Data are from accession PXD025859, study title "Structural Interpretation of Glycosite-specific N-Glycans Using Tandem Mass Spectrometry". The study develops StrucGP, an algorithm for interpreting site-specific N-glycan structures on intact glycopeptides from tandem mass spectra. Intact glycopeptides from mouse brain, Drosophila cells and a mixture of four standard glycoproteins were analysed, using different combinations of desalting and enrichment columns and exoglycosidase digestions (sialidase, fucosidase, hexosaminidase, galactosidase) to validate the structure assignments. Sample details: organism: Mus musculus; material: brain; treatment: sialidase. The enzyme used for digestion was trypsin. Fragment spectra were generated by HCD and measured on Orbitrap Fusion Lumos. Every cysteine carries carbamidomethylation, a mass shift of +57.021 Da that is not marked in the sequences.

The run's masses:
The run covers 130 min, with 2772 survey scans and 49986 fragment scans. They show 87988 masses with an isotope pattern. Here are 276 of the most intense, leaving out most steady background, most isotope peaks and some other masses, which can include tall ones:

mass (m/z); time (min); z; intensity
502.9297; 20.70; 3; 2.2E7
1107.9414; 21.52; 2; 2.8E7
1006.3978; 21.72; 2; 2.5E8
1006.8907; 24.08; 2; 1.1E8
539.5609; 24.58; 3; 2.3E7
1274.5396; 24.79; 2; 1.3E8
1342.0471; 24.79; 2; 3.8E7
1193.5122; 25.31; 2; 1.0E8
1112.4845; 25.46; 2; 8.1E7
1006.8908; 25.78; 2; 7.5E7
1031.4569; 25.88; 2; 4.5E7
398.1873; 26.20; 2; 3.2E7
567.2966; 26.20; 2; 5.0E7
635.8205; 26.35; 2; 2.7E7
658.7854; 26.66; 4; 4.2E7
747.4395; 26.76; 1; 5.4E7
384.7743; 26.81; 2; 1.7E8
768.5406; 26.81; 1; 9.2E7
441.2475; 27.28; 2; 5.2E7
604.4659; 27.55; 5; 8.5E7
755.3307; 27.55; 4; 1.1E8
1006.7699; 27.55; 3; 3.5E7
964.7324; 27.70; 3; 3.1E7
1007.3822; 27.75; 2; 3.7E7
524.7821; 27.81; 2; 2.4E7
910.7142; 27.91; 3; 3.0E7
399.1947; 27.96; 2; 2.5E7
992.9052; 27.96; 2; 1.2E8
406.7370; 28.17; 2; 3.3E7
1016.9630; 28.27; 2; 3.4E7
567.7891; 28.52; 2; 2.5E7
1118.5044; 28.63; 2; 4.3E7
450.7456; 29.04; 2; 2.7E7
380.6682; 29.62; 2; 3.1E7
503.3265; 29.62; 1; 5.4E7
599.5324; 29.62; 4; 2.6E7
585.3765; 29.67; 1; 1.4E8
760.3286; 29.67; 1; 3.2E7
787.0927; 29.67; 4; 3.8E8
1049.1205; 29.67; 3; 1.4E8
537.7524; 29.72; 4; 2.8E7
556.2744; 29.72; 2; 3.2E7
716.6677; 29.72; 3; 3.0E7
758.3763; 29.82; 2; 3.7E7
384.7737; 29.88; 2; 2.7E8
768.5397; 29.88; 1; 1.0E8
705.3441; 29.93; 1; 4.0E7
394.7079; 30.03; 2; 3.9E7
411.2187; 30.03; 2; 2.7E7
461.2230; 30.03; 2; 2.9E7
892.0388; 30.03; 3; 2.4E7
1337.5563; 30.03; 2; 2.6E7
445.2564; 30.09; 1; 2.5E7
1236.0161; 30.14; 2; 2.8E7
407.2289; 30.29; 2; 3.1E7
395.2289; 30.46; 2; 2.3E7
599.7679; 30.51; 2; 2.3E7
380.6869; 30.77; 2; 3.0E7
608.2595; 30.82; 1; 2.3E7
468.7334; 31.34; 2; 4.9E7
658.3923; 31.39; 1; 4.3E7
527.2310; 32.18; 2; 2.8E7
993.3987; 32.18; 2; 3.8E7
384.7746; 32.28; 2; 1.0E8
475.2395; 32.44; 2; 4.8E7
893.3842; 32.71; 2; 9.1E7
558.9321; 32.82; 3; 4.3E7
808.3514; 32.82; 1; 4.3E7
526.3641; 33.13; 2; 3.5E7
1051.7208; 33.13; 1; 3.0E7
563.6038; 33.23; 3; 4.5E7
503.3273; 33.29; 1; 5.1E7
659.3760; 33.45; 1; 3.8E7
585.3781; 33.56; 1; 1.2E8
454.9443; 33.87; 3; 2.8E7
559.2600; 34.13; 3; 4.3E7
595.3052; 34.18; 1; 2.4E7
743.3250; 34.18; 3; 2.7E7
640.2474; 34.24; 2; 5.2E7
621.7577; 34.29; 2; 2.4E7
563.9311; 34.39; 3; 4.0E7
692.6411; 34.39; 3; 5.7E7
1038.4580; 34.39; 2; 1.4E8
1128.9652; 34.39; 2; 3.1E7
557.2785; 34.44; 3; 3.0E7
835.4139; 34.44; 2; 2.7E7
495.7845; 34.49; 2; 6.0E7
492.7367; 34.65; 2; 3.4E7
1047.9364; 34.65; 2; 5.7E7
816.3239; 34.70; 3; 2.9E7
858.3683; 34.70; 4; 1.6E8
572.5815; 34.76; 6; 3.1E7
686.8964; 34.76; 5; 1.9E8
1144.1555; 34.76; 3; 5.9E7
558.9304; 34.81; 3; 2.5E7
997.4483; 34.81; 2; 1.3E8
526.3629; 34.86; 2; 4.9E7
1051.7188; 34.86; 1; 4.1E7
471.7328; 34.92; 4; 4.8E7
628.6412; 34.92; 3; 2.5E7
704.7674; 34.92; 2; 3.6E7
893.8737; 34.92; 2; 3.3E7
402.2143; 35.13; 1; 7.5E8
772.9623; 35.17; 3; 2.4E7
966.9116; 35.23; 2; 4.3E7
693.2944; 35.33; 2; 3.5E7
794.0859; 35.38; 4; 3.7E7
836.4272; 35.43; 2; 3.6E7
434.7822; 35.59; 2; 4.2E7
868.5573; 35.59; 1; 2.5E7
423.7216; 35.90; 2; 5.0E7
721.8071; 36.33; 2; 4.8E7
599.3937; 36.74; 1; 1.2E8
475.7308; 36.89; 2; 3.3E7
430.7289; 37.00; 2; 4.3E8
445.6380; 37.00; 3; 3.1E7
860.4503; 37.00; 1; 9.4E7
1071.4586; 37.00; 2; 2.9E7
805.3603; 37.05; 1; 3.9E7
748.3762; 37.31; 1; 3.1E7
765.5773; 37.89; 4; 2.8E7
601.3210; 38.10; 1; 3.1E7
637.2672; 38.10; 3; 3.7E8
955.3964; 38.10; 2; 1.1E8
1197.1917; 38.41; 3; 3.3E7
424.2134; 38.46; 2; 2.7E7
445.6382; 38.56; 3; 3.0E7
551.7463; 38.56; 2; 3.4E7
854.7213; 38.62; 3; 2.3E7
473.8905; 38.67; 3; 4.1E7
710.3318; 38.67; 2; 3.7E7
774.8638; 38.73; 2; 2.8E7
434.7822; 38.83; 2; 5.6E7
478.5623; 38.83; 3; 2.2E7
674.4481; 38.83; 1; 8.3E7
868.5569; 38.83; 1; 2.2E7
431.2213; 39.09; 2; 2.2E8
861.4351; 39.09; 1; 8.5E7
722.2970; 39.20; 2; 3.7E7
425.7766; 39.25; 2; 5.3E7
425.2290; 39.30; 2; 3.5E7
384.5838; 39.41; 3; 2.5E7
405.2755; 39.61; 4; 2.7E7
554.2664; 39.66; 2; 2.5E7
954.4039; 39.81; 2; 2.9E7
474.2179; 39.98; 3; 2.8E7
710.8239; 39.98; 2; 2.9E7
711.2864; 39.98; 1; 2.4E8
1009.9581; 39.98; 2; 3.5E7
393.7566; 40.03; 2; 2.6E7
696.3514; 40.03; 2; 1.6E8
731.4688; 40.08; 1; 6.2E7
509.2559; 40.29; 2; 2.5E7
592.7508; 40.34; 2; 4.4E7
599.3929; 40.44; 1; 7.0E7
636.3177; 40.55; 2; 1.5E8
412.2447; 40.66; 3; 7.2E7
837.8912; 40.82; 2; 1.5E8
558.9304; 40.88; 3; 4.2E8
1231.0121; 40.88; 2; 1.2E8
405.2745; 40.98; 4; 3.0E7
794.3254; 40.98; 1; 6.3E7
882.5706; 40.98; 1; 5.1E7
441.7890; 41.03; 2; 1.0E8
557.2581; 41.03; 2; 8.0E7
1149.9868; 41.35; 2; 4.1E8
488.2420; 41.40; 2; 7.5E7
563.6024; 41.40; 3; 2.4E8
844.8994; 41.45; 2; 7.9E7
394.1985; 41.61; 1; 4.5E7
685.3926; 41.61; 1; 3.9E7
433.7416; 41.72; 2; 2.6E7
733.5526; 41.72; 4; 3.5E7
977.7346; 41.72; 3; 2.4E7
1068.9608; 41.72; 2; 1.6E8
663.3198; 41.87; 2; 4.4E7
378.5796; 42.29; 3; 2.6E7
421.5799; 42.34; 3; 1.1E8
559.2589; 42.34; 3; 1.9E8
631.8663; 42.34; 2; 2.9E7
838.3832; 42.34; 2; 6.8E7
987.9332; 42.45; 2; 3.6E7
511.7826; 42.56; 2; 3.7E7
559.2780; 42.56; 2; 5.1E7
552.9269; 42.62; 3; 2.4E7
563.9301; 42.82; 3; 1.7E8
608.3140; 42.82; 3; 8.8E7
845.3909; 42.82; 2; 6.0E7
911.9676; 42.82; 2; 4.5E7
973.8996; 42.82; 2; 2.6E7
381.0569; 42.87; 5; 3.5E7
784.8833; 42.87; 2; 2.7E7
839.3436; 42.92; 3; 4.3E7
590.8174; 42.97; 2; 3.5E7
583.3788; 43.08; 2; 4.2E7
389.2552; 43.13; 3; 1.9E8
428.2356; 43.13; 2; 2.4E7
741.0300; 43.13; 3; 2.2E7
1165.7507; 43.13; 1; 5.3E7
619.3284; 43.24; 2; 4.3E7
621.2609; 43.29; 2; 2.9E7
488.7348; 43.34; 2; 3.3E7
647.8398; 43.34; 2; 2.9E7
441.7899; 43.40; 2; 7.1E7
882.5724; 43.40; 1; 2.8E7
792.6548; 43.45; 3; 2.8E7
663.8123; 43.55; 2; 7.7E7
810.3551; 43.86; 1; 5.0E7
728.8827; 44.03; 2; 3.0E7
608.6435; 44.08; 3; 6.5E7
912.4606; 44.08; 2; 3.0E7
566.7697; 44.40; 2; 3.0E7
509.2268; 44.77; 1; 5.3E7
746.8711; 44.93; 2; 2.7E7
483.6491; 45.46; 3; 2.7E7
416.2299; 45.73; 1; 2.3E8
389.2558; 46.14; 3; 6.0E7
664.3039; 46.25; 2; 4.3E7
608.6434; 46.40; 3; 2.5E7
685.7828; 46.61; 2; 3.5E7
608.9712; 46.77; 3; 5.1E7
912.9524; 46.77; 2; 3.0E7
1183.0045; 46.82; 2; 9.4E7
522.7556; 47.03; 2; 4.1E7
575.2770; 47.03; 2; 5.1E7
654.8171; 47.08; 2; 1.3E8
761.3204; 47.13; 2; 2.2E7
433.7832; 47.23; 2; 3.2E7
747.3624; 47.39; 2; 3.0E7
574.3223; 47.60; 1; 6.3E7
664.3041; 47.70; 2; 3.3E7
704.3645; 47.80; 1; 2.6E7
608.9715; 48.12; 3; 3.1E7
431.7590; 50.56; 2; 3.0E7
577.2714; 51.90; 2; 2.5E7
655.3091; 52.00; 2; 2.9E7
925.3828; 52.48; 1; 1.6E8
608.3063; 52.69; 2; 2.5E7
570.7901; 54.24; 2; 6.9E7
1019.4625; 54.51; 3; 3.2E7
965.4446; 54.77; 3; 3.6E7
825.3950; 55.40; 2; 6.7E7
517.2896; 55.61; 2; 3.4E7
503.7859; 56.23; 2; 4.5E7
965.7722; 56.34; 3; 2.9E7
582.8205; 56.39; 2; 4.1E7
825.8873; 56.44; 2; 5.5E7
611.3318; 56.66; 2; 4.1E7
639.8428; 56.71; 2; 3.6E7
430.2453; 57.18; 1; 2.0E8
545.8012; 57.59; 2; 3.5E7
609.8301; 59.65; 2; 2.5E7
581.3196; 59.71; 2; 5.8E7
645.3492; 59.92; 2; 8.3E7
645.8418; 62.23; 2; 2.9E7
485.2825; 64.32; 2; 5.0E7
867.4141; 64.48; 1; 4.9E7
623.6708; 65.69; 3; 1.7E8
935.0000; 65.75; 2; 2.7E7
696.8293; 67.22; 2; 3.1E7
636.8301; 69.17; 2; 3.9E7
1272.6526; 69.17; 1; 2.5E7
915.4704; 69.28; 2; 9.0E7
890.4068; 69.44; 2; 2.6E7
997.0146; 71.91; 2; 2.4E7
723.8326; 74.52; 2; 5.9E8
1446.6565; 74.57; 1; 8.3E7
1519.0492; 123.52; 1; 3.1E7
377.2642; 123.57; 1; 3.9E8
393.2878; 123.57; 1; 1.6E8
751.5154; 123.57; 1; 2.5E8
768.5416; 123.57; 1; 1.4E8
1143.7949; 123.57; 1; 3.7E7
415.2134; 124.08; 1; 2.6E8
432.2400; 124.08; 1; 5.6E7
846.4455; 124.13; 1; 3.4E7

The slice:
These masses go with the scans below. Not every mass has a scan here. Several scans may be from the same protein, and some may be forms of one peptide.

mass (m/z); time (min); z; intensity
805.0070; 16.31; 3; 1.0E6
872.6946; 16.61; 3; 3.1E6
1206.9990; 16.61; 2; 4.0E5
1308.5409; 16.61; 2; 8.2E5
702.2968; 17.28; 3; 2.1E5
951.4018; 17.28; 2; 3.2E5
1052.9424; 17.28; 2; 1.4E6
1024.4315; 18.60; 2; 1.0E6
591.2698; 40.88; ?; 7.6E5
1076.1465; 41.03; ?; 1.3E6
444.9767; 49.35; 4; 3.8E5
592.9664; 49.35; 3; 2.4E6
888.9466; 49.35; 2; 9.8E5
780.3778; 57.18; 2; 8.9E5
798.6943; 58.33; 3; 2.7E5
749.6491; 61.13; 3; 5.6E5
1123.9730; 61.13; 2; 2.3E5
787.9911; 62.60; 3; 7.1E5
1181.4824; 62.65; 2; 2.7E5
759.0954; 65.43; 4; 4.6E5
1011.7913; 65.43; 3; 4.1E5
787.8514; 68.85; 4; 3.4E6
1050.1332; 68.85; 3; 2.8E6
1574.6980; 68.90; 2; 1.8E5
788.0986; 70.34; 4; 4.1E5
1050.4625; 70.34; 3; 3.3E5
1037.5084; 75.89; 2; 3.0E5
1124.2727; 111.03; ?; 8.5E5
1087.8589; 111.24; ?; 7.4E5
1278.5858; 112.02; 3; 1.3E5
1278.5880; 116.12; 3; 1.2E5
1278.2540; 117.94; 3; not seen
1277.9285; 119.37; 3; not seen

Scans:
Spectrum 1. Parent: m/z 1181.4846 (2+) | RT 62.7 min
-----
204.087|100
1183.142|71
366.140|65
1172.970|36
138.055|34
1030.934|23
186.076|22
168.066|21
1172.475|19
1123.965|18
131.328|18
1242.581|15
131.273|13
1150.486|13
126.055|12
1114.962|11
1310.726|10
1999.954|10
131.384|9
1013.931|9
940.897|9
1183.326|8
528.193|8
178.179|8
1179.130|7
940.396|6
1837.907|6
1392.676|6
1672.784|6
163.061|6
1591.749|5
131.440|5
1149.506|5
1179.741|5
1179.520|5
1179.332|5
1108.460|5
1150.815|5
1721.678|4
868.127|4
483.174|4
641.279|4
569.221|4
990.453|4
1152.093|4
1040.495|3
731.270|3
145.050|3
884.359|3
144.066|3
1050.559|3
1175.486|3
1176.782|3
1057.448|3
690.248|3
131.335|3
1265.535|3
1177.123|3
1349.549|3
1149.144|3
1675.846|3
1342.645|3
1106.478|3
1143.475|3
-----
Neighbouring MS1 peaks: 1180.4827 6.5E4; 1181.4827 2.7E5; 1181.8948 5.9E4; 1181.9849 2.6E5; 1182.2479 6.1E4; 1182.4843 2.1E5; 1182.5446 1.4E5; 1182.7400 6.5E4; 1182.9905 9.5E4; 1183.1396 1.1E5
Interpreted peaks: 483.174 = y4; 990.453 = y8; 1349.549 = y11 +EDD; 1721.678 = y14 +NEE; 1030.934 = y17^2 +PIE; 1123.965 = y19^2 +GE; 641.279 = b6; 884.359 = b8 +NE; 940.396 = b16^2; 1013.931 = b17^2 +F; 1057.448 = b18^2 +S; 1114.962 = b19^2 +D; 1172.475 = prec-H2O^2; 1172.970 = prec-NH3^2; 940.897 = b16^2 isotope
Ranking:
  DGEPIENEEEDDEKHIFSDD, 98%
From: Neural cell adhesion molecule 1 (Ncam1, P13595)

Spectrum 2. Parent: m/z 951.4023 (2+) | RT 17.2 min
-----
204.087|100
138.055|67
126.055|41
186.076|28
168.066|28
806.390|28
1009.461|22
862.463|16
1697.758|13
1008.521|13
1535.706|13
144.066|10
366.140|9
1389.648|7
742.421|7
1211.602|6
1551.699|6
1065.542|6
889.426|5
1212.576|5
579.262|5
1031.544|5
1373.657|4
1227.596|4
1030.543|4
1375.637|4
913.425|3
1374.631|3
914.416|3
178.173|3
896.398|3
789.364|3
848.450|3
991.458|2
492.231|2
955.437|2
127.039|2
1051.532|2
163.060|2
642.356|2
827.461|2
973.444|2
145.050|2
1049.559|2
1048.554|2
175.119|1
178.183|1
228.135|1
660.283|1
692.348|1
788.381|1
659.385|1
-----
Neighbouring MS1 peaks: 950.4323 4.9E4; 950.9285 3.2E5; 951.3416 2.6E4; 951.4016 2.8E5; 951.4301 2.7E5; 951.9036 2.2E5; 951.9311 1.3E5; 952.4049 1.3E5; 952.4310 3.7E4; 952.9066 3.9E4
Interpreted peaks: 492.231 = y4; 579.262 = y5 +S; 692.348 = y6 +I; 228.135 = b2 +NI; 660.283 = b6; 138.055 = oxonium HexNAc fragment; 144.066 = oxonium HexNAc fragment; 168.066 = oxonium HexNAc-2H2O; 186.076 = oxonium HexNAc-H2O; 204.087 = oxonium HexNAc; 366.140 = oxonium HexHexNAc; 806.390 = Y0; 1009.461 = Y1
Ranking:
  N(+1095.40)ISSEEK, 90%
From: Neural cell adhesion molecule 1 (Ncam1, P13595)

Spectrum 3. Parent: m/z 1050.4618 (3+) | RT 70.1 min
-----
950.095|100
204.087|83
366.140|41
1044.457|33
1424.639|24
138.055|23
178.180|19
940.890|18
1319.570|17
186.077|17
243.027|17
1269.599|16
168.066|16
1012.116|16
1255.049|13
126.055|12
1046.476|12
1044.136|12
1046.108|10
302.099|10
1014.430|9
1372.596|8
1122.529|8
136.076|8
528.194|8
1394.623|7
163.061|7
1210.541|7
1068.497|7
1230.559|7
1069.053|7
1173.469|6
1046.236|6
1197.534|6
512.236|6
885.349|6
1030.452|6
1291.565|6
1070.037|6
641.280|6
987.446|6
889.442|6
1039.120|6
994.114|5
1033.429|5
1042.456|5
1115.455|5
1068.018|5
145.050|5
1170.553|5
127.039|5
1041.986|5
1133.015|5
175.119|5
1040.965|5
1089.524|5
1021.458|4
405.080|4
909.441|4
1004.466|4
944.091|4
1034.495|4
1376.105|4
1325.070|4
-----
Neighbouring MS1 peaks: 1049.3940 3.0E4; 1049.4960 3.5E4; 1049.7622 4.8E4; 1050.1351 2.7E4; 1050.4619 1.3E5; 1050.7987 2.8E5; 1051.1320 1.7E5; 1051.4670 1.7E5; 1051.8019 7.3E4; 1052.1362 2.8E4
Interpreted peaks: 175.119 = y1 +R; 1122.529 = y10; 1269.599 = y11 +F; 1068.497 = y18^2; 1133.015 = y19^2 +E; 1197.534 = y20^2 +E; 1255.049 = y21^2 +N(+0.98); 1319.570 = y22^2 +E; 1376.105 = y23^2 +I; 1424.639 = y24^2 +P; 950.095 = y24^3; 1012.116 = y26^3 +GE; 302.099 = b3 +DGE; 512.236 = b5 +PI; 641.280 = b6 +E; 885.349 = b8 +N(+0.98)E; 940.890 = b16^2; 1014.430 = b17^2 +F; 1115.455 = b19^2 +SD; 1044.457 = prec-H2O^3
Ranking:
  DGEPIEN(+0.98)EEEDDEKHIFSDDSSELTIR, 90%
From: Neural cell adhesion molecule 1 (Ncam1, P13595)

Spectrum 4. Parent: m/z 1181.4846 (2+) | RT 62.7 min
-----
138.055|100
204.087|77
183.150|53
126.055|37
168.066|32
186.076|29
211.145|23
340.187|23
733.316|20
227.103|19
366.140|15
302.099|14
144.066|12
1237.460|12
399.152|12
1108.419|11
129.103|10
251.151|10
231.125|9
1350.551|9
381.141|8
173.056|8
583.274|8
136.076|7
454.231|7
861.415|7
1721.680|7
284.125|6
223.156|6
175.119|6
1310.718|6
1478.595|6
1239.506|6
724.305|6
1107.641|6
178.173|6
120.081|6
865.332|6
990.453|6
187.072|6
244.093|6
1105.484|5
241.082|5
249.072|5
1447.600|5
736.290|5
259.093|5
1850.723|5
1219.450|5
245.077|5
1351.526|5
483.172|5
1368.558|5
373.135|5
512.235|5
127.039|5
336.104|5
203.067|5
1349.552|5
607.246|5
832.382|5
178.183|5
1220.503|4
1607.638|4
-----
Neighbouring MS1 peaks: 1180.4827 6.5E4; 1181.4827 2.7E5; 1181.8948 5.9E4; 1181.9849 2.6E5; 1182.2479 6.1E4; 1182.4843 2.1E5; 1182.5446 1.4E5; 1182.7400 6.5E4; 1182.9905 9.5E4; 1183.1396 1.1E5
The same precursor as scan 1 and at about the same time. The peaks in common include scan 1's y4, y8, y11 and y14.
Interpreted peaks: 249.072 = y2 +DD; 336.104 = y3 +S; 483.172 = y4 +F; 733.316 = y6 +HI; 861.415 = y7 +K; 990.453 = y8 +E; 1105.484 = y9 +D; 1220.503 = y10 +D; 1349.552 = y11 +E; 1478.595 = y12 +E; 1607.638 = y13 +E; 1721.680 = y14 +N; 1850.723 = y15 +E; 173.056 = b2 +DG; 302.099 = b3 +E; 399.152 = b4 +P; 512.235 = b5 +I; 381.141 = b4-H2O; 120.081 = imm. F
Ranking:
  DGEPIENEEEDDEKHIFSDD, 99%
From: Neural cell adhesion molecule 1 (Ncam1, P13595)

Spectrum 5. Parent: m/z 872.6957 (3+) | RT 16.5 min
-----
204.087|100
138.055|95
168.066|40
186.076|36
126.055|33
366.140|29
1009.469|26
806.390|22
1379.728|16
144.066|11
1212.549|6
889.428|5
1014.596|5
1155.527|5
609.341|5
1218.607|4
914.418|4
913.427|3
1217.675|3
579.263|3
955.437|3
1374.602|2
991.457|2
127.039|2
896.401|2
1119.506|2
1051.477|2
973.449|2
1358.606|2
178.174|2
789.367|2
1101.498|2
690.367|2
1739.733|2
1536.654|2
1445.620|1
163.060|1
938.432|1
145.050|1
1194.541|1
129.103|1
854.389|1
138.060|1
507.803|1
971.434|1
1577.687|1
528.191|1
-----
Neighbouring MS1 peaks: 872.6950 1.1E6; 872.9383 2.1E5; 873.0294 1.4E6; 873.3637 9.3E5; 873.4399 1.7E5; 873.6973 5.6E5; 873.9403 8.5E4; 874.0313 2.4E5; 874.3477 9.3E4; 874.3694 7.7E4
Interpreted peaks: none
Ranking: unknown

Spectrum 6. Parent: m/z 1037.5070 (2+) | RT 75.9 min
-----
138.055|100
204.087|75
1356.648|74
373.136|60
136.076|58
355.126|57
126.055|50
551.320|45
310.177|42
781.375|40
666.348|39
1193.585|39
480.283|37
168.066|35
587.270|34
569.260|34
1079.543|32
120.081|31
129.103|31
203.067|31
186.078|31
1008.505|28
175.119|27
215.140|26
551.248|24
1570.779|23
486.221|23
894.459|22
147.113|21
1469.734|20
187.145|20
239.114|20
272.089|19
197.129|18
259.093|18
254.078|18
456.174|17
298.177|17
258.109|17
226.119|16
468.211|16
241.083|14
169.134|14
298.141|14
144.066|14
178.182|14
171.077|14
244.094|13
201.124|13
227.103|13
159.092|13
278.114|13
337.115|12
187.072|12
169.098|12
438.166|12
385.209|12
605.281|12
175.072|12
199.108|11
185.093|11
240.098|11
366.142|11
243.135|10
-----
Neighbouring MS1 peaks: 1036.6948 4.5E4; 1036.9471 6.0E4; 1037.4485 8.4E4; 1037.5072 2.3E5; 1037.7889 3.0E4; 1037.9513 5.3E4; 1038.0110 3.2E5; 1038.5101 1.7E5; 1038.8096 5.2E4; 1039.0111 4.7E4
Interpreted peaks: 147.113 = y1 +K; 310.177 = y2 +Y; 480.283 = y4 +GI; 551.320 = y5 +A; 666.348 = y6 +D; 781.375 = y7 +D; 894.459 = y8 +I; 1008.505 = y9 +N; 1079.543 = y10 +A; 1193.585 = y11 +N; 1356.648 = y12 +Y; 1469.734 = y13 +I; 1570.779 = y14 +T; 203.067 = b2 +DS; 605.281 = b6; 129.103 = y1-H2O; 272.089 = b3-H2O; 373.136 = b4-H2O; 486.221 = b5-H2O; 587.270 = b6-H2O; 175.072 = a2; 187.072 = int. DA; 187.145 = int. TL-CO; 197.129 = int. TL-H2O; 215.140 = int. TL; 244.094 = int. DAG; 278.114 = int. YN; 136.076 = imm. Y
Ranking:
  DSSTLTIYNANIDDAGIYK, 99%
From: Neural cell adhesion molecule 1 (Ncam1, P13595)

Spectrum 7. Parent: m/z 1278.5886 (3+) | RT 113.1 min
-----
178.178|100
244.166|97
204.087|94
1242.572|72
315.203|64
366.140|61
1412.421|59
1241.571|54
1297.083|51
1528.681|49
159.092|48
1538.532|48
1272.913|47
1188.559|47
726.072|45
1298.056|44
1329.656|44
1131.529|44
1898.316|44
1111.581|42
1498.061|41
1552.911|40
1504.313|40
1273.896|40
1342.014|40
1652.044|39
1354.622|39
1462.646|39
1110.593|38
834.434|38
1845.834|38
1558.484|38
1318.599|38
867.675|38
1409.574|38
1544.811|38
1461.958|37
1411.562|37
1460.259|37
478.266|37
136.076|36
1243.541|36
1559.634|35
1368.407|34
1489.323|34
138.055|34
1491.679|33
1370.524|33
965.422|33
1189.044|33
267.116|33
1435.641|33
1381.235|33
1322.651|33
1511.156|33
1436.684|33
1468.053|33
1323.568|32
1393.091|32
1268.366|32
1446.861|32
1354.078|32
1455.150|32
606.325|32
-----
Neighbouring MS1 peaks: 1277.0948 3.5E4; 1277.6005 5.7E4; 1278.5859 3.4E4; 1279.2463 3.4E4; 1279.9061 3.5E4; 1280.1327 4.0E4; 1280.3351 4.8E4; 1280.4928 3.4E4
Interpreted peaks: 244.166 = y2 +PK; 315.203 = y3 +A; 478.266 = y4 +Y; 606.325 = y5 +Q; 834.434 = y7 +EV; 1110.593 = y9 +YL; 1845.834 = y16; 1297.083 = y23^2; 965.422 = b9; 1241.571 = b11 +YI; 1272.913 = prec-NH3^3; 136.076 = imm. Y; 1242.572 = b11 isotope
Ranking:
  SIQYTDAGEYICTASNTIGQ(+0.98)DSQ(+0.98)SMYLEVQYAPK, 30%
  SIQYTDAGEYICTASN(+0.98)TIGQDSQSMYLEVQYAPK picked at isotope +1, 25%
  SIQYTDAGEYICTASNTIGQ(+0.98)DSQSMYLEVQYAPK picked at isotope +1, 5%
From: a variant or close relative of Neural cell adhesion molecule 1 (Ncam1, P13595), if the peptide is right

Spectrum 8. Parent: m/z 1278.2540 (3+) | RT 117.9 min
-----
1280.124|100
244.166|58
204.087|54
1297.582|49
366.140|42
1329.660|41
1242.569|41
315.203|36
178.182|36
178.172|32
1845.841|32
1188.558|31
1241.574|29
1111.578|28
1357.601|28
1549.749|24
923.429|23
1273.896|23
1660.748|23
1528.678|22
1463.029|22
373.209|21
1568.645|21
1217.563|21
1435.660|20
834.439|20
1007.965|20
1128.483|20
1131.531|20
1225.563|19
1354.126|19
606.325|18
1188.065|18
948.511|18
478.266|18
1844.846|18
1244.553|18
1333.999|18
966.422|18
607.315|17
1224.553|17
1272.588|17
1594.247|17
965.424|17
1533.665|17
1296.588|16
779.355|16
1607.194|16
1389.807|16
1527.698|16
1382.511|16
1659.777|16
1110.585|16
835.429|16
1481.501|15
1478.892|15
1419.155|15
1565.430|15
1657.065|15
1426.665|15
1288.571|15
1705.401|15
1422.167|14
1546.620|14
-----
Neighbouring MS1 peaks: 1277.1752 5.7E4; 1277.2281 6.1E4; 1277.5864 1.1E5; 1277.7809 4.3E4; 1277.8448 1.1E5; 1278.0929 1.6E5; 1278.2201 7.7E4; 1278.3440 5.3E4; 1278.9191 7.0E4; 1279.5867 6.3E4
Interpreted peaks: 244.166 = y2 +PK; 315.203 = y3 +A; 478.266 = y4 +Y; 607.315 = y5 +Q(+0.98); 835.429 = y7 +EV; 948.511 = y8 +L; 1111.578 = y9 +Y; 1329.660 = y11 +SM; 1659.777 = y14 +DSQ; 1844.846 = y16 +GQ; 1296.588 = y23^2; 1527.698 = y27^2; 779.355 = b7; 965.424 = b9 +GE; 1128.483 = b10 +Y; 1241.574 = b11 +I; 1660.748 = b15; 1225.563 = y10-NH3; 1224.553 = b11-NH3; 1272.588 = prec-NH3^3; 966.422 = b9 isotope; 1242.569 = b11 isotope; 1845.841 = y16 isotope
Ranking:
  SIQYTDAGEYICTASNTIGQDSQSMYLEVQ(+0.98)YAPK, 80%
From: a variant or close relative of Neural cell adhesion molecule 1 (Ncam1, P13595), if the peptide is right

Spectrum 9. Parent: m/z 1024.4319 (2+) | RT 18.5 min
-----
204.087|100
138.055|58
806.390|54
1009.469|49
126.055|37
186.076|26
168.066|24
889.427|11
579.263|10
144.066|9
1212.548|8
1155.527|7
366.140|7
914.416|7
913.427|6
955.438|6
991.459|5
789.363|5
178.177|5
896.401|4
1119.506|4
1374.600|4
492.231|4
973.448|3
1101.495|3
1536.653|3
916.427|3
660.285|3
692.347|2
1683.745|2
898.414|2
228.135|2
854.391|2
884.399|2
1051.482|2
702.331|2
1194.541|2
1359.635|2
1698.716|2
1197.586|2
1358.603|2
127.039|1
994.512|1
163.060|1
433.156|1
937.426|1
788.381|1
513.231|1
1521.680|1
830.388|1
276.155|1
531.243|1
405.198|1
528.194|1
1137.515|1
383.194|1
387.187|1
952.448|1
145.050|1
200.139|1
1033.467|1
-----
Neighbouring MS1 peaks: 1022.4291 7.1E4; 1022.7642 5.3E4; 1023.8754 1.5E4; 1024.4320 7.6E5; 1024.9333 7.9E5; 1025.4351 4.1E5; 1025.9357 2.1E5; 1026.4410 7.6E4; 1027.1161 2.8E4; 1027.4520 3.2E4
Interpreted peaks: 276.155 = y2 +EK; 405.198 = y3 +E; 492.231 = y4 +S; 579.263 = y5 +S; 692.347 = y6 +I; 228.135 = b2 +NI; 531.243 = b5 +SSE; 660.285 = b6 +E; 387.187 = y3-H2O; 513.231 = b5-H2O; 200.139 = a2; 138.055 = oxonium HexNAc fragment; 144.066 = oxonium HexNAc fragment; 168.066 = oxonium HexNAc-2H2O; 186.076 = oxonium HexNAc-H2O; 204.087 = oxonium HexNAc; 366.140 = oxonium HexHexNAc; 528.194 = oxonium Hex2HexNAc; 806.390 = Y0; 1009.469 = Y1; 1155.527 = Y1+Fuc; 1212.548 = Y2; 1358.603 = Y2+Fuc; 1374.600 = Y3; 1536.653 = Y4; 1698.716 = Y5; 433.156 = int. SSEE
Ranking:
  N(+1241.45)ISSEEK, 90%
From: Neural cell adhesion molecule 1 (Ncam1, P13595)

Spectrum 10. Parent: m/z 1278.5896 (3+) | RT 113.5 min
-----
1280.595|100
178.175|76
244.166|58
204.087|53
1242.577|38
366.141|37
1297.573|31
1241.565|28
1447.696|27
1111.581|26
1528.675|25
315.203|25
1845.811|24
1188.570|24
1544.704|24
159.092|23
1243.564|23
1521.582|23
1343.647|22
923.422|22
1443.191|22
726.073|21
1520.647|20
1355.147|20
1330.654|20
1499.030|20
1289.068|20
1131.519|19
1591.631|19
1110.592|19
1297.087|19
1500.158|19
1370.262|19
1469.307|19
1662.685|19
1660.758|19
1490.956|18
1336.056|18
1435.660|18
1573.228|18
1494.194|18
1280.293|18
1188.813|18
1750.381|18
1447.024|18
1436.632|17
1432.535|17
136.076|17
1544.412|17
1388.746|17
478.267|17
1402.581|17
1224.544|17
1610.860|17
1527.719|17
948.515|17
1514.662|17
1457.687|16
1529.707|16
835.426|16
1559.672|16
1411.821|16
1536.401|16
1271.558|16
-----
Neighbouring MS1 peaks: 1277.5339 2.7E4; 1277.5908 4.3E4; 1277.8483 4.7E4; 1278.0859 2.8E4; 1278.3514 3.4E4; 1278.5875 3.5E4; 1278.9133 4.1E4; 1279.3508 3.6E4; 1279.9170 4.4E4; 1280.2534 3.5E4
Interpreted peaks: 244.166 = y2 +PK; 315.203 = y3 +A; 478.267 = y4 +Y; 835.426 = y7 +EVQ(+0.98); 948.515 = y8 +L; 1111.581 = y9 +Y; 1660.758 = y14; 1845.811 = y16 +GQ; 923.422 = y16^2; 1297.087 = y23^2; 1241.565 = b11; 1527.719 = y13-H2O; 1528.675 = y13-NH3; 1224.544 = b11-NH3; 136.076 = imm. Y; 1242.577 = b11 isotope
Ranking:
  SIQYTDAGEYICTASNTIGQDSQ(+0.98)SMYLEVQ(+0.98)YAPK, 40%
  SIQYTDAGEYICTASNTIGQDSQSMYLEVQ(+0.98)YAPK picked at isotope +1, 20%
  SIQYTDAGEYICTASNTIGQ(+0.98)DSQSMYLEVQ(+0.98)YAPK, 10%
From: a variant or close relative of Neural cell adhesion molecule 1 (Ncam1, P13595), if the peptide is right

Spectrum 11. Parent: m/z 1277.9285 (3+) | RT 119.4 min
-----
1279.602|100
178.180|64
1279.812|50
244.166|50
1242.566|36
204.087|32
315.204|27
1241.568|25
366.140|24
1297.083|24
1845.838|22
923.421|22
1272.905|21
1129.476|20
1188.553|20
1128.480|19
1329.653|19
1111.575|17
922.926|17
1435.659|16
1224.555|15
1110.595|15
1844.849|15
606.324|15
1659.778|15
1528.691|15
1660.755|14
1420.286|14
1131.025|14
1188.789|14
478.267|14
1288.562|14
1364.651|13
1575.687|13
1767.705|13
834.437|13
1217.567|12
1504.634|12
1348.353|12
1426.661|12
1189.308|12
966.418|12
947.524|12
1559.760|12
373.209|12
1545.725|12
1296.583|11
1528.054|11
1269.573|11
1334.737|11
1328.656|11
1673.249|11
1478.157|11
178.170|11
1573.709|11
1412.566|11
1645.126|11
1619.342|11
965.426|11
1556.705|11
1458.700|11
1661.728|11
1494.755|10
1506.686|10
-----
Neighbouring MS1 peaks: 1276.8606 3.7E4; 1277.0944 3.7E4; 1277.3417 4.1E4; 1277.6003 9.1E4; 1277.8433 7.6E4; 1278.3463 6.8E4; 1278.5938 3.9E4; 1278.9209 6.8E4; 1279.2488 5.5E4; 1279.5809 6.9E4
Interpreted peaks: 244.166 = y2 +PK; 315.204 = y3 +A; 478.267 = y4 +Y; 606.324 = y5 +Q; 834.437 = y7 +EV; 947.524 = y8 +L; 1110.595 = y9 +Y; 1328.656 = y11 +SM; 965.426 = b9; 1128.480 = b10 +Y; 1241.568 = b11 +I; 1573.709 = b14 +CTA; 1661.728 = y30-H2O^2; 1224.555 = b11-NH3; 1129.476 = b10 isotope; 1242.566 = b11 isotope
Ranking:
  SIQYTDAGEYICTASNTIGQDSQSMYLEVQYAPK, 90%
From: a variant or close relative of Neural cell adhesion molecule 1 (Ncam1, P13595)

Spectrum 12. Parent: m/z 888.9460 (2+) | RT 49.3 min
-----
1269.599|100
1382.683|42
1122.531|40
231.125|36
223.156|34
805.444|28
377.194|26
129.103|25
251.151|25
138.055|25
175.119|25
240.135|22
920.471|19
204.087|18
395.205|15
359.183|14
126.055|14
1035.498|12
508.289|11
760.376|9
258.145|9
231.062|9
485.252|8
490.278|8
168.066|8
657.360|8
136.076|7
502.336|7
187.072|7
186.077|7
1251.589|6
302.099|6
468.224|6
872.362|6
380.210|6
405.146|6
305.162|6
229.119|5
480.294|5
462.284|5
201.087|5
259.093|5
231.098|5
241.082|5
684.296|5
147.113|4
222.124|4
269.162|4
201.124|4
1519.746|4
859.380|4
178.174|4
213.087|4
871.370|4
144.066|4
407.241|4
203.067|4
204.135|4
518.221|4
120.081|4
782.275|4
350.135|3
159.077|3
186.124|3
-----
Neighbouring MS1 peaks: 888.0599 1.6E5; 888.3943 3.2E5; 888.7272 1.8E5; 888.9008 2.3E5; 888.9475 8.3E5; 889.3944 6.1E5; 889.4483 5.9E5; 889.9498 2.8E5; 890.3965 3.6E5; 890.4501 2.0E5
Compared with scan 3, this peptide measures about 1372.49 Da lighter. Recurring here: scan 3's y1, y10 and y11.
Interpreted peaks: 175.119 = y1 +R; 502.336 = y4 +LTI; 805.444 = y7 +SSE; 920.471 = y8 +D; 1035.498 = y9 +D; 1122.531 = y10 +S; 1269.599 = y11 +F; 1382.683 = y12 +I; 1519.746 = y13 +H; 760.376 = y13^2; 258.145 = b2 +EK; 395.205 = b3 +H; 508.289 = b4 +I; 1251.589 = y11-H2O; 240.135 = b2-H2O; 377.194 = b3-H2O; 490.278 = b4-H2O; 480.294 = a4; 203.067 = int. SD; 223.156 = int. HI-CO; 231.062 = int. DD; 251.151 = int. HI; 350.135 = int. FSD; 485.252 = int. HIFS; 120.081 = imm. F
Ranking:
  EKHIFSDDSSELTIR, 99%
From: Neural cell adhesion molecule 1 (Ncam1, P13595)

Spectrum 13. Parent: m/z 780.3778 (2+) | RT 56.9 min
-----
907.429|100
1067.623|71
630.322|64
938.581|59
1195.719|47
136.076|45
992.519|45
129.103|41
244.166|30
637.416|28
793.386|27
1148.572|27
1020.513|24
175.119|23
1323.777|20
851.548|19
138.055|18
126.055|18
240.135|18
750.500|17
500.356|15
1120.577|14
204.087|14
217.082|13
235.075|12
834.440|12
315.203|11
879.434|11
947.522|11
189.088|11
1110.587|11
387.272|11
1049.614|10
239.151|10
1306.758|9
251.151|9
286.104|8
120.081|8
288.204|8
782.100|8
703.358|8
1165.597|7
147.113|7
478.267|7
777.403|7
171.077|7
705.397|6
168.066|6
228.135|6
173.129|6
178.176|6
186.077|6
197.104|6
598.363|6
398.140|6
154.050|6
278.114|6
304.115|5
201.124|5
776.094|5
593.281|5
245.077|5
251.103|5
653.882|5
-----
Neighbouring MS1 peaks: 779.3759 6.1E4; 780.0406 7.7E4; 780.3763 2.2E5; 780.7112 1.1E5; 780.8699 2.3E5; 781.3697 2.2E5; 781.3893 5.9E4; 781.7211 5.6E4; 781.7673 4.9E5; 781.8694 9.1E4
Relative to scan 11, the neutral mass is about 2272.02 Da lighter. Recurring here: that scan's y2, y3, y4, y7, y8 and y9.
Interpreted peaks: 147.113 = y1 +K; 244.166 = y2 +P; 315.203 = y3 +A; 478.267 = y4 +Y; 705.397 = y6 +VQ; 834.440 = y7 +E; 947.522 = y8 +L; 1110.587 = y9 +Y; 129.103 = y1-H2O; 286.104 = b3-NH3; 136.076 = imm. Y
Ranking:
  SQSM(+15.99)YLEVQYAPK, 90%
From: a variant or close relative of Neural cell adhesion molecule 1 (Ncam1, P13595)

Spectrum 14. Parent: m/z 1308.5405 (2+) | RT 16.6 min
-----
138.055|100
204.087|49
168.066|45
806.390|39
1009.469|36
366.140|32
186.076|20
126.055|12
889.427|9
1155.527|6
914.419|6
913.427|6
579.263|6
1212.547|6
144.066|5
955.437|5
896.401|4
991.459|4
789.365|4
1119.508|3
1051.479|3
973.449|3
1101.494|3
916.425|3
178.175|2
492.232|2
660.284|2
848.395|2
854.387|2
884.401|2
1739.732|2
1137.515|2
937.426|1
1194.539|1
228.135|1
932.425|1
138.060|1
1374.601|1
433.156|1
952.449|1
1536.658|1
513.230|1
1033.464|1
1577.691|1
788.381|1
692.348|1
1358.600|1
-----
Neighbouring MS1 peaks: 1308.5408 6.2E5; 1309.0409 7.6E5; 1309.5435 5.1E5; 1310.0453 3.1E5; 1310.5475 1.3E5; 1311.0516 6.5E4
Interpreted peaks: 492.232 = y4; 579.263 = y5 +S; 692.348 = y6 +I; 228.135 = b2 +NI; 660.284 = b6; 513.230 = b5-H2O; 138.055 = oxonium HexNAc fragment; 144.066 = oxonium HexNAc fragment; 168.066 = oxonium HexNAc-2H2O; 186.076 = oxonium HexNAc-H2O; 204.087 = oxonium HexNAc; 366.140 = oxonium HexHexNAc; 806.390 = Y0; 1009.469 = Y1; 1155.527 = Y1+Fuc; 1212.547 = Y2; 1358.600 = Y2+Fuc; 1374.601 = Y3; 1536.658 = Y4; 433.156 = int. SSEE
Ranking:
  NISSEEK with an N-glycan of about 1810 Da, composition not settled, 90%
From: Neural cell adhesion molecule 1 (Ncam1, P13595)

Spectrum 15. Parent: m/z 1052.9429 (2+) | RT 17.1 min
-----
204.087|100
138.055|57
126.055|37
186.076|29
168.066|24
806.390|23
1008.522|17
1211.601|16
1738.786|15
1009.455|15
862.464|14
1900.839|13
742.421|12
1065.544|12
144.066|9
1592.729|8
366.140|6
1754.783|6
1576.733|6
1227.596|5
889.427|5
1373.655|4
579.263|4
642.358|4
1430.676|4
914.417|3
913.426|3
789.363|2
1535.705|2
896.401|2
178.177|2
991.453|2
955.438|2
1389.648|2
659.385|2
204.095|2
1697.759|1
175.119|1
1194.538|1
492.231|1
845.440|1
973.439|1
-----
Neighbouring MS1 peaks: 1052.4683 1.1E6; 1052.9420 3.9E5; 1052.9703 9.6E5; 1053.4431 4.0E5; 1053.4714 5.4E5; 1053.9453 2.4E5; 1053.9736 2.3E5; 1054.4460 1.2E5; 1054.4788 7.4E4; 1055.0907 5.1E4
Interpreted peaks: 492.231 = y4; 579.263 = y5 +S; 138.055 = oxonium HexNAc fragment; 144.066 = oxonium HexNAc fragment; 168.066 = oxonium HexNAc-2H2O; 186.076 = oxonium HexNAc-H2O; 204.087 = oxonium HexNAc; 366.140 = oxonium HexHexNAc; 806.390 = Y0; 1009.455 = Y1
Ranking:
  N(+1298.48)ISSEEK, 90%
From: Neural cell adhesion molecule 1 (Ncam1, P13595)

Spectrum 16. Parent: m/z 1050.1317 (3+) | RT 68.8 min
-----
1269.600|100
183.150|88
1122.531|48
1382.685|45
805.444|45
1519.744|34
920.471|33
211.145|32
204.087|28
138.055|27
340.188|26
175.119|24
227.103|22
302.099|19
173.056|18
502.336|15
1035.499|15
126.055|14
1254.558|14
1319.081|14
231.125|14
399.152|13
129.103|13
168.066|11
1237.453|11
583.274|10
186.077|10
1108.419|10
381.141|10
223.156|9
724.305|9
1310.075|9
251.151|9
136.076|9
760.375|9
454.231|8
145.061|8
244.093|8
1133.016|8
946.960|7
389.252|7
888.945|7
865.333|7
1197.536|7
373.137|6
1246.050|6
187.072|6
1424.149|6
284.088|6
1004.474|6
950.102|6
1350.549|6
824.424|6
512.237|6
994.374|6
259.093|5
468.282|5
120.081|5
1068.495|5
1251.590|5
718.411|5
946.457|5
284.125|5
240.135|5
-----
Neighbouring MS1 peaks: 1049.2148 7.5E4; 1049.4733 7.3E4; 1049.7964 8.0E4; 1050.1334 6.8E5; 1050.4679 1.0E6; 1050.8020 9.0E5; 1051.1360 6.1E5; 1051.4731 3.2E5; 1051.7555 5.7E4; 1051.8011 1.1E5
Relative to scan 3, this peptide measures about 0.99 Da lighter. The peaks in common include that scan's b3, b5, y1, y10, y11, y18^2, y19^2 and y20^2. Shifted by that mass, divided by the ion's charge: that scan's y21^2 to 1254.558, y22^2 to 1319.081, y24^2 to 1424.149.
Interpreted peaks: 175.119 = y1 +R; 389.252 = y3 +TI; 502.336 = y4 +L; 718.411 = y6 +SE; 805.444 = y7 +S; 920.471 = y8 +D; 1035.499 = y9 +D; 1122.531 = y10 +S; 1269.600 = y11 +F; 1382.685 = y12 +I; 1519.744 = y13 +H; 760.375 = y13^2; 824.424 = y14^2 +K; 888.945 = y15^2 +E; 946.457 = y16^2 +D; 1068.495 = y18^2 +ED; 1133.016 = y19^2 +E; 1197.536 = y20^2 +E; 1254.558 = y21^2 +N; 1319.081 = y22^2 +E; 1424.149 = y24^2 +PI; 173.056 = b2 +DG; 302.099 = b3 +E; 399.152 = b4 +P; 512.237 = b5 +I; 1251.590 = y11-H2O; 1246.050 = y21-NH3^2; 1310.075 = y22-H2O^2; 284.088 = b3-H2O; 381.141 = b4-H2O; 145.061 = a2; 183.150 = int. PI-CO; 187.072 = int. GE; 211.145 = int. PI; 223.156 = int. HI-CO; 227.103 = int. EP; 244.093 = int. EN; 251.151 = int. HI; 259.093 = int. EE; 284.125 = int. GEP; 340.188 = int. EPI; 373.137 = int. ENE; 454.231 = int. PIEN; 583.274 = int. PIENE; 120.081 = imm. F; 946.960 = y16^2 isotope
Ranking:
  DGEPIENEEEDDEKHIFSDDSSELTIR, 99%
From: Neural cell adhesion molecule 1 (Ncam1, P13595)

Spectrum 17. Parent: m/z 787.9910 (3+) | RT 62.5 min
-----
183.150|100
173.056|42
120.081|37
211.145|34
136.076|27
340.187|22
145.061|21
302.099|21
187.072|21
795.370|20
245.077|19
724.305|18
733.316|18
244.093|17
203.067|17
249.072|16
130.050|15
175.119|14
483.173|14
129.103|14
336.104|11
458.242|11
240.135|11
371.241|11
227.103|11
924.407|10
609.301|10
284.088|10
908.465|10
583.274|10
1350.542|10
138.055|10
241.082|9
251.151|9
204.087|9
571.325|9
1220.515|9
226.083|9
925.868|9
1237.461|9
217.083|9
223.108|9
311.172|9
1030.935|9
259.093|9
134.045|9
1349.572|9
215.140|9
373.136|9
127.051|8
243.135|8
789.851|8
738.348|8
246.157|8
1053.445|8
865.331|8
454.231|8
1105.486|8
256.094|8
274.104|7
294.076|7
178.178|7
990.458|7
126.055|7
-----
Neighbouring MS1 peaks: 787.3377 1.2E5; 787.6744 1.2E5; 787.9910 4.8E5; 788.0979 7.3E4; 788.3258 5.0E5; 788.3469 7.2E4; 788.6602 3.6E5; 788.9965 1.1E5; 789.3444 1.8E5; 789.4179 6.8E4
Same neutral mass as scan 1, in a different charge state and at about the same time. The peaks in common include scan 1's y4, y8 and y17^2.
Interpreted peaks: 134.045 = y1 +D; 249.072 = y2 +D; 336.104 = y3 +S; 483.173 = y4 +F; 733.316 = y6 +HI; 990.458 = y8 +EK; 1105.486 = y9 +D; 1220.515 = y10 +D; 925.868 = y15^2; 1030.935 = y17^2 +PI; 173.056 = b2 +DG; 302.099 = b3 +E; 284.088 = b3-H2O; 145.061 = a2; 274.104 = a3; 340.187 = int. EPI; 373.136 = int. ENE; 454.231 = int. PIEN; 583.274 = int. PIENE; 120.081 = imm. F
Ranking:
  DGEPIENEEEDDEKHIFSDD, 99%
From: Neural cell adhesion molecule 1 (Ncam1, P13595)

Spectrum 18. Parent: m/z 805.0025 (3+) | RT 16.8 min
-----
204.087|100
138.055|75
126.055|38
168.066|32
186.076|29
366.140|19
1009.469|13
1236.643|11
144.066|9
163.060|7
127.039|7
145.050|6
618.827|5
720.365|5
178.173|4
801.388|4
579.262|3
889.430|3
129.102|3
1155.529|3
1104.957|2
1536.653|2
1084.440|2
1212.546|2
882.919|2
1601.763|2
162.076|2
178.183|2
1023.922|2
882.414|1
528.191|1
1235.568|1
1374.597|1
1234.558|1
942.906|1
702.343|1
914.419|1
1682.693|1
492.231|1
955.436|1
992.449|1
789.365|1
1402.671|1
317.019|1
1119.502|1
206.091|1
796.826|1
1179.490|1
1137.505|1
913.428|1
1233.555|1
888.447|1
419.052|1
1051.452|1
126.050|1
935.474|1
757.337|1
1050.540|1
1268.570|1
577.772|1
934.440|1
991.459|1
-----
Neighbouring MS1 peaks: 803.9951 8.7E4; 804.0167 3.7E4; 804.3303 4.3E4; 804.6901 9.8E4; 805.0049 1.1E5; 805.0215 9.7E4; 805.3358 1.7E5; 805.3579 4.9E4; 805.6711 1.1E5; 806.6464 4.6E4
Interpreted peaks: 492.231 = y4; 579.262 = y5 +S; 129.102 = y1-H2O; 138.055 = oxonium HexNAc fragment; 144.066 = oxonium HexNAc fragment; 168.066 = oxonium HexNAc-2H2O; 186.076 = oxonium HexNAc-H2O; 204.087 = oxonium HexNAc; 366.140 = oxonium HexHexNAc; 528.191 = oxonium Hex2HexNAc; 1009.469 = Y1; 1155.529 = Y1+Fuc; 1212.546 = Y2; 1374.597 = Y3; 1536.653 = Y4
Ranking:
  NISSEEK, glycosylated (about 1607 Da of glycan, composition uncertain), 90%
From: Neural cell adhesion molecule 1 (Ncam1, P13595)

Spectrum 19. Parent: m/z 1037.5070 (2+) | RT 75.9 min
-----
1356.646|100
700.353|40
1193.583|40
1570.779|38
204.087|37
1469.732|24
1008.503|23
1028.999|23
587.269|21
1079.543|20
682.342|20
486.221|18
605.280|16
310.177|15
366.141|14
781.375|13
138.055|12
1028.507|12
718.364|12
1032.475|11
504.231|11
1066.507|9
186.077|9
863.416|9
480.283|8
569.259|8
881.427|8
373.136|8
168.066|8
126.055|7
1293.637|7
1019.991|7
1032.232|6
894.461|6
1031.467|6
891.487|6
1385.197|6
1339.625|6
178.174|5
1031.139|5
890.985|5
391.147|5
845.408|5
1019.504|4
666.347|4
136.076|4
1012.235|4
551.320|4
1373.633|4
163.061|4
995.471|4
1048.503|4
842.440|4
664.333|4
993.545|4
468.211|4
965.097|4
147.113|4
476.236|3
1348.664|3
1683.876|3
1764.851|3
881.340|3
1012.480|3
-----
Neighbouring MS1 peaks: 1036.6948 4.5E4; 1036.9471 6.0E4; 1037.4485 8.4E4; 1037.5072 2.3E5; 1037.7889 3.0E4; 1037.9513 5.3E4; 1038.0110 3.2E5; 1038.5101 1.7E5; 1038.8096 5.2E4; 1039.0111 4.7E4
Same precursor as scan 6 and at about the same time. Recurring here: scan 6's y7, y8, y9, y10, y11, y12, y13 and y14.
Interpreted peaks: 147.113 = y1 +K; 310.177 = y2 +Y; 480.283 = y4 +GI; 551.320 = y5 +A; 666.347 = y6 +D; 781.375 = y7 +D; 894.461 = y8 +I; 1008.503 = y9 +N; 1079.543 = y10 +A; 1193.583 = y11 +N; 1356.646 = y12 +Y; 1469.732 = y13 +I; 1570.779 = y14 +T; 1683.876 = y15 +L; 842.440 = y15^2; 391.147 = b4; 504.231 = b5 +L; 605.280 = b6 +T; 718.364 = b7 +I; 881.427 = b8 +Y; 995.471 = b9 +N; 1066.507 = b10 +A; 1293.637 = b12 +NI; 1339.625 = y12-NH3; 373.136 = b4-H2O; 486.221 = b5-H2O; 587.269 = b6-H2O; 700.353 = b7-H2O; 863.416 = b8-H2O; 1048.503 = b10-H2O; 476.236 = a5; 1028.507 = prec-H2O^2; 1028.999 = prec-NH3^2; 136.076 = imm. Y
Ranking:
  DSSTLTIYNANIDDAGIYK, 99%
From: Neural cell adhesion molecule 1 (Ncam1, P13595)

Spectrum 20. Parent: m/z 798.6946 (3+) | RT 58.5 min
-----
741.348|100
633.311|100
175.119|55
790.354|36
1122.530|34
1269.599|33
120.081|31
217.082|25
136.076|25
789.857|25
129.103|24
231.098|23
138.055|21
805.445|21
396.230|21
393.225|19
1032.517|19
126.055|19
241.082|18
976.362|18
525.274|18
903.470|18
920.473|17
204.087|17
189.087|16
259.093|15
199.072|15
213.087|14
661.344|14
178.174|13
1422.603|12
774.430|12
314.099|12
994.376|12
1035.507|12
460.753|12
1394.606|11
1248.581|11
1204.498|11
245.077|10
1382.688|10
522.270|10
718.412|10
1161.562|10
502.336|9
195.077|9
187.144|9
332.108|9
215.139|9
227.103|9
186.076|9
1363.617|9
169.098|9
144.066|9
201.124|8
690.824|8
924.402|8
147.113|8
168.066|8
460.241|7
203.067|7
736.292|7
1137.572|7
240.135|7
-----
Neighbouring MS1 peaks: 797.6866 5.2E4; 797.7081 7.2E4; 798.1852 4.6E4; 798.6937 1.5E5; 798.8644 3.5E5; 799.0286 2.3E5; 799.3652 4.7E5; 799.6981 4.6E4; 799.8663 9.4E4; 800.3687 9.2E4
Against scan 12, the neutral mass is about 617.18 Da heavier. Recurring here: that scan's y1, y4, y7, y8, y9, y10, y11 and y12.
Interpreted peaks: 175.119 = y1 +R; 502.336 = y4 +LTI; 718.412 = y6 +SE; 805.445 = y7 +S; 920.473 = y8 +D; 1035.507 = y9 +D; 1122.530 = y10 +S; 1269.599 = y11 +F; 1382.688 = y12 +I; 259.093 = b2 +EE; 241.082 = b2-H2O; 994.376 = b8-H2O; 231.098 = a2; 120.081 = imm. F
Ranking:
  EEEDDEKHIFSDDSSELTIR, 99%
From: Neural cell adhesion molecule 1 (Ncam1, P13595)

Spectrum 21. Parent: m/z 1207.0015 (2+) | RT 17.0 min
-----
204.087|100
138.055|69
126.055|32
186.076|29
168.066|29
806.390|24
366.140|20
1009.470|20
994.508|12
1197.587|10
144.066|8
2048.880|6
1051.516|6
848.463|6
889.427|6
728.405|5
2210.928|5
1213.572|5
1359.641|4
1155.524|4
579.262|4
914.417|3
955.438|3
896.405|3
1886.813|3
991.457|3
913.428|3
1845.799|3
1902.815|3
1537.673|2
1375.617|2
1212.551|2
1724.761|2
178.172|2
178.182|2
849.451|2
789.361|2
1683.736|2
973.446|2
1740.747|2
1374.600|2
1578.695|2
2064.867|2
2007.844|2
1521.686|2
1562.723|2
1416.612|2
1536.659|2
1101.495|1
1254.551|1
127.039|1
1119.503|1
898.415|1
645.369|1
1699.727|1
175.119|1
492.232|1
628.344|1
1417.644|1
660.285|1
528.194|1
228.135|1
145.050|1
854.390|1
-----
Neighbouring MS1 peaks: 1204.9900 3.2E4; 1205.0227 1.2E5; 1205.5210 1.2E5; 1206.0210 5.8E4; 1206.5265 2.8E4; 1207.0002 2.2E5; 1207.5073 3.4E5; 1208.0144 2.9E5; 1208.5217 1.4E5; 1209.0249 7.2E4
Interpreted peaks: 492.232 = y4; 579.262 = y5 +S; 228.135 = b2 +NI; 660.285 = b6; 138.055 = oxonium HexNAc fragment; 144.066 = oxonium HexNAc fragment; 168.066 = oxonium HexNAc-2H2O; 186.076 = oxonium HexNAc-H2O; 204.087 = oxonium HexNAc; 366.140 = oxonium HexHexNAc; 528.194 = oxonium Hex2HexNAc; 806.390 = Y0; 1009.470 = Y1; 1155.524 = Y1+Fuc; 1212.551 = Y2; 1374.600 = Y3; 1536.659 = Y4; 1537.673 = Y4 isotope
Ranking:
  NISSEEK, glycosylated (about 1607 Da of glycan, composition uncertain), 90%
From: Neural cell adhesion molecule 1 (Ncam1, P13595)

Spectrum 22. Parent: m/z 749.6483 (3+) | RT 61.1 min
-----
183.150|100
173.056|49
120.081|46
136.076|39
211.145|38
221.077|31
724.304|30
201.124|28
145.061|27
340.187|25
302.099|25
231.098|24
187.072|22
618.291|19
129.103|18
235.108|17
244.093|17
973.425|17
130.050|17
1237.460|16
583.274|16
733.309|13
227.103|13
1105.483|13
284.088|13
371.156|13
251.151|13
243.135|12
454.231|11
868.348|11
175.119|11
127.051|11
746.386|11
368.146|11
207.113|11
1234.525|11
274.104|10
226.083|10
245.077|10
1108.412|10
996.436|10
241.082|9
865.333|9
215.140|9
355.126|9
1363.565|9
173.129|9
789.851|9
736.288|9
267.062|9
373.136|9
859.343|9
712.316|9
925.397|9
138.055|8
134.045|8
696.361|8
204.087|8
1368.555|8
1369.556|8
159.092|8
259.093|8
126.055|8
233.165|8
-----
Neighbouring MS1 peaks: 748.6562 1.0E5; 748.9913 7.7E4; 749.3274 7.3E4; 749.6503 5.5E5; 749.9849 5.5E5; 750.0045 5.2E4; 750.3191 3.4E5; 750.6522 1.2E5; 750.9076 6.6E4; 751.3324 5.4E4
Relative to scan 17, this peptide measures about 115.03 Da lighter. The peaks in common include that scan's b2, b3 and y1. Moved by the same mass, divided by the ion's charge: scan 17's y3 to 221.077 (y2 here), y4 to 368.146 (y3 here), y6 to 618.291 (y5 here), y10 to 1105.483 (y9 here), y15^2 to 868.348 (y14^2 here).
Interpreted peaks: 134.045 = y1 +D; 221.077 = y2 +S; 368.146 = y3 +F; 618.291 = y5 +HI; 746.386 = y6 +K; 1105.483 = y9 +DDE; 1234.525 = y10 +E; 1363.565 = y11 +E; 868.348 = y14^2 +ENE; 973.425 = y16^2 +PI; 173.056 = b2 +DG; 302.099 = b3 +E; 859.343 = y14-H2O^2; 284.088 = b3-H2O; 145.061 = a2; 274.104 = a3; 340.187 = int. EPI; 355.126 = int. ENE-H2O; 373.136 = int. ENE; 454.231 = int. PIEN; 583.274 = int. PIENE; 712.316 = int. PIENEE; 120.081 = imm. F
Ranking:
  DGEPIENEEEDDEKHIFSD, 99%
From: Neural cell adhesion molecule 1 (Ncam1, P13595)

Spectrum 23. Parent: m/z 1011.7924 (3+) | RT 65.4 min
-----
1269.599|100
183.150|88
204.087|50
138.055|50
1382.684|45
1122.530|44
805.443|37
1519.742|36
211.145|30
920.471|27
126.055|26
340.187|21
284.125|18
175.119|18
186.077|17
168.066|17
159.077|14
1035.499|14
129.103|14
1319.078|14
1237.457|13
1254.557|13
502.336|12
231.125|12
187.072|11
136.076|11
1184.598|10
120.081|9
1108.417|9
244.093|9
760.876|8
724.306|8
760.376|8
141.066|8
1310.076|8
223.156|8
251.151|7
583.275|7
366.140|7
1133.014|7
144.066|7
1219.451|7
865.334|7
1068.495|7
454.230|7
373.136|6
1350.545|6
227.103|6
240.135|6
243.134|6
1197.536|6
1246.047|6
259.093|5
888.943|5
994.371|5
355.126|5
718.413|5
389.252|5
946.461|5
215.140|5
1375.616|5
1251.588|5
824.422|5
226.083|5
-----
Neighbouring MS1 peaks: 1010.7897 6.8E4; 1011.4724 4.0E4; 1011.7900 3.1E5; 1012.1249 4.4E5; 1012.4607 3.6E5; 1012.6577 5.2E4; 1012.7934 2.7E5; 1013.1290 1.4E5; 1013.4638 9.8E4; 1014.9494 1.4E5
Compared with scan 16, this peptide measures about 115.02 Da lighter. Recurring here: that scan's y14^2, y15^2, y16^2, y18^2, y19^2, y20^2, y21^2 and y22^2.
Interpreted peaks: 175.119 = y1 +R; 389.252 = y3 +TI; 502.336 = y4 +L; 718.413 = y6 +SE; 805.443 = y7 +S; 920.471 = y8 +D; 1035.499 = y9 +D; 1122.530 = y10 +S; 1269.599 = y11 +F; 1382.684 = y12 +I; 1519.742 = y13 +H; 760.376 = y13^2; 824.422 = y14^2 +K; 888.943 = y15^2 +E; 946.461 = y16^2 +D; 1068.495 = y18^2 +ED; 1133.014 = y19^2 +E; 1197.536 = y20^2 +E; 1254.557 = y21^2 +N; 1319.078 = y22^2 +E; 1375.616 = y23^2 +I; 187.072 = b2 +GE; 284.125 = b3 +P; 1251.588 = y11-H2O; 1246.047 = y21-NH3^2; 1310.076 = y22-H2O^2; 159.077 = a2; 183.150 = int. PI-CO; 211.145 = int. PI; 215.140 = int. LT; 223.156 = int. HI-CO; 226.083 = int. EN-H2O; 227.103 = int. EP; 243.134 = int. IE; 244.093 = int. EN; 251.151 = int. HI; 259.093 = int. EE; 340.187 = int. EPI; 355.126 = int. ENE-H2O; 373.136 = int. ENE; 454.230 = int. PIEN; 583.275 = int. PIENE; 120.081 = imm. F; 760.876 = y13^2 isotope
Ranking:
  GEPIENEEEDDEKHIFSDDSSELTIR, 99%
From: Neural cell adhesion molecule 1 (Ncam1, P13595)

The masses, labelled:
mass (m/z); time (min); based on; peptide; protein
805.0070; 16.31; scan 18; NISSEEK with an N-glycan of about 1607 Da, composition not settled; Ncam1
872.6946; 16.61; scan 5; unassigned; -
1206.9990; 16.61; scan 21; NISSEEK, glycosylated (about 1607 Da of glycan, composition uncertain); Ncam1
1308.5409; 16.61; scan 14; NISSEEK, glycosylated (about 1810 Da of glycan, composition uncertain); Ncam1
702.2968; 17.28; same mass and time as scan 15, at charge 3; N(+1298.48)ISSEEK; Ncam1
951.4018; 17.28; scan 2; N(+1095.40)ISSEEK; Ncam1
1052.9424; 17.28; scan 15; N(+1298.48)ISSEEK; Ncam1
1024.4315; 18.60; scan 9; N(+1241.45)ISSEEK; Ncam1
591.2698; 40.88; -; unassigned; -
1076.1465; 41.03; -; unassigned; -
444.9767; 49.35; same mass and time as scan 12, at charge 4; EKHIFSDDSSELTIR; Ncam1
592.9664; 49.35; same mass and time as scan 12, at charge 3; EKHIFSDDSSELTIR; Ncam1
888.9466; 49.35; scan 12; EKHIFSDDSSELTIR; Ncam1
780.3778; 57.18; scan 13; SQSM(+15.99)YLEVQYAPK; a variant or close relative of Ncam1
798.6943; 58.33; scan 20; EEEDDEKHIFSDDSSELTIR; Ncam1
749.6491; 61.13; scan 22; DGEPIENEEEDDEKHIFSD; Ncam1
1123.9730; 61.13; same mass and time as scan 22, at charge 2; DGEPIENEEEDDEKHIFSD; Ncam1
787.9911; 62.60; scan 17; DGEPIENEEEDDEKHIFSDD; Ncam1
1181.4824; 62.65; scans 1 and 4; DGEPIENEEEDDEKHIFSDD; Ncam1
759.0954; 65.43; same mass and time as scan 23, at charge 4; GEPIENEEEDDEKHIFSDDSSELTIR; Ncam1
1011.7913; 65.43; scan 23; GEPIENEEEDDEKHIFSDDSSELTIR; Ncam1
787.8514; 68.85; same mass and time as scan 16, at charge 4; DGEPIENEEEDDEKHIFSDDSSELTIR; Ncam1
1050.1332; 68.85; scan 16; DGEPIENEEEDDEKHIFSDDSSELTIR; Ncam1
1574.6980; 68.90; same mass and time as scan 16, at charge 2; DGEPIENEEEDDEKHIFSDDSSELTIR; Ncam1
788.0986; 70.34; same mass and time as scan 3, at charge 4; DGEPIEN(+0.98)EEEDDEKHIFSDDSSELTIR; Ncam1
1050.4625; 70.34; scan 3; DGEPIEN(+0.98)EEEDDEKHIFSDDSSELTIR; Ncam1
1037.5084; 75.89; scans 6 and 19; DSSTLTIYNANIDDAGIYK; Ncam1
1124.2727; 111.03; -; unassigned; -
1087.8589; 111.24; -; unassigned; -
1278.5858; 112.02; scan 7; SIQYTDAGEYICTASNTIGQ(+0.98)DSQ(+0.98)SMYLEVQYAPK (only a guess); a variant or close relative of Ncam1, if the peptide is right
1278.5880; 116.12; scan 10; SIQYTDAGEYICTASNTIGQDSQ(+0.98)SMYLEVQ(+0.98)YAPK (only a guess); a variant or close relative of Ncam1, if the peptide is right
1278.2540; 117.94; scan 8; SIQYTDAGEYICTASNTIGQDSQSMYLEVQ(+0.98)YAPK (uncertain); a variant or close relative of Ncam1, if the peptide is right
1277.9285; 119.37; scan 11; SIQYTDAGEYICTASNTIGQDSQSMYLEVQYAPK; a variant or close relative of Ncam1

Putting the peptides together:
- Scans 1, 2, 3, 4, 6, 9, 11, 12, 13, 14, 15, 16, 17, 18, 19, 20, 21, 22 and 23: 10 peptides of Neural cell adhesion molecule 1 (Ncam1, P13595) or of its close relatives. Scans 7, 8 and 10 may belong here too.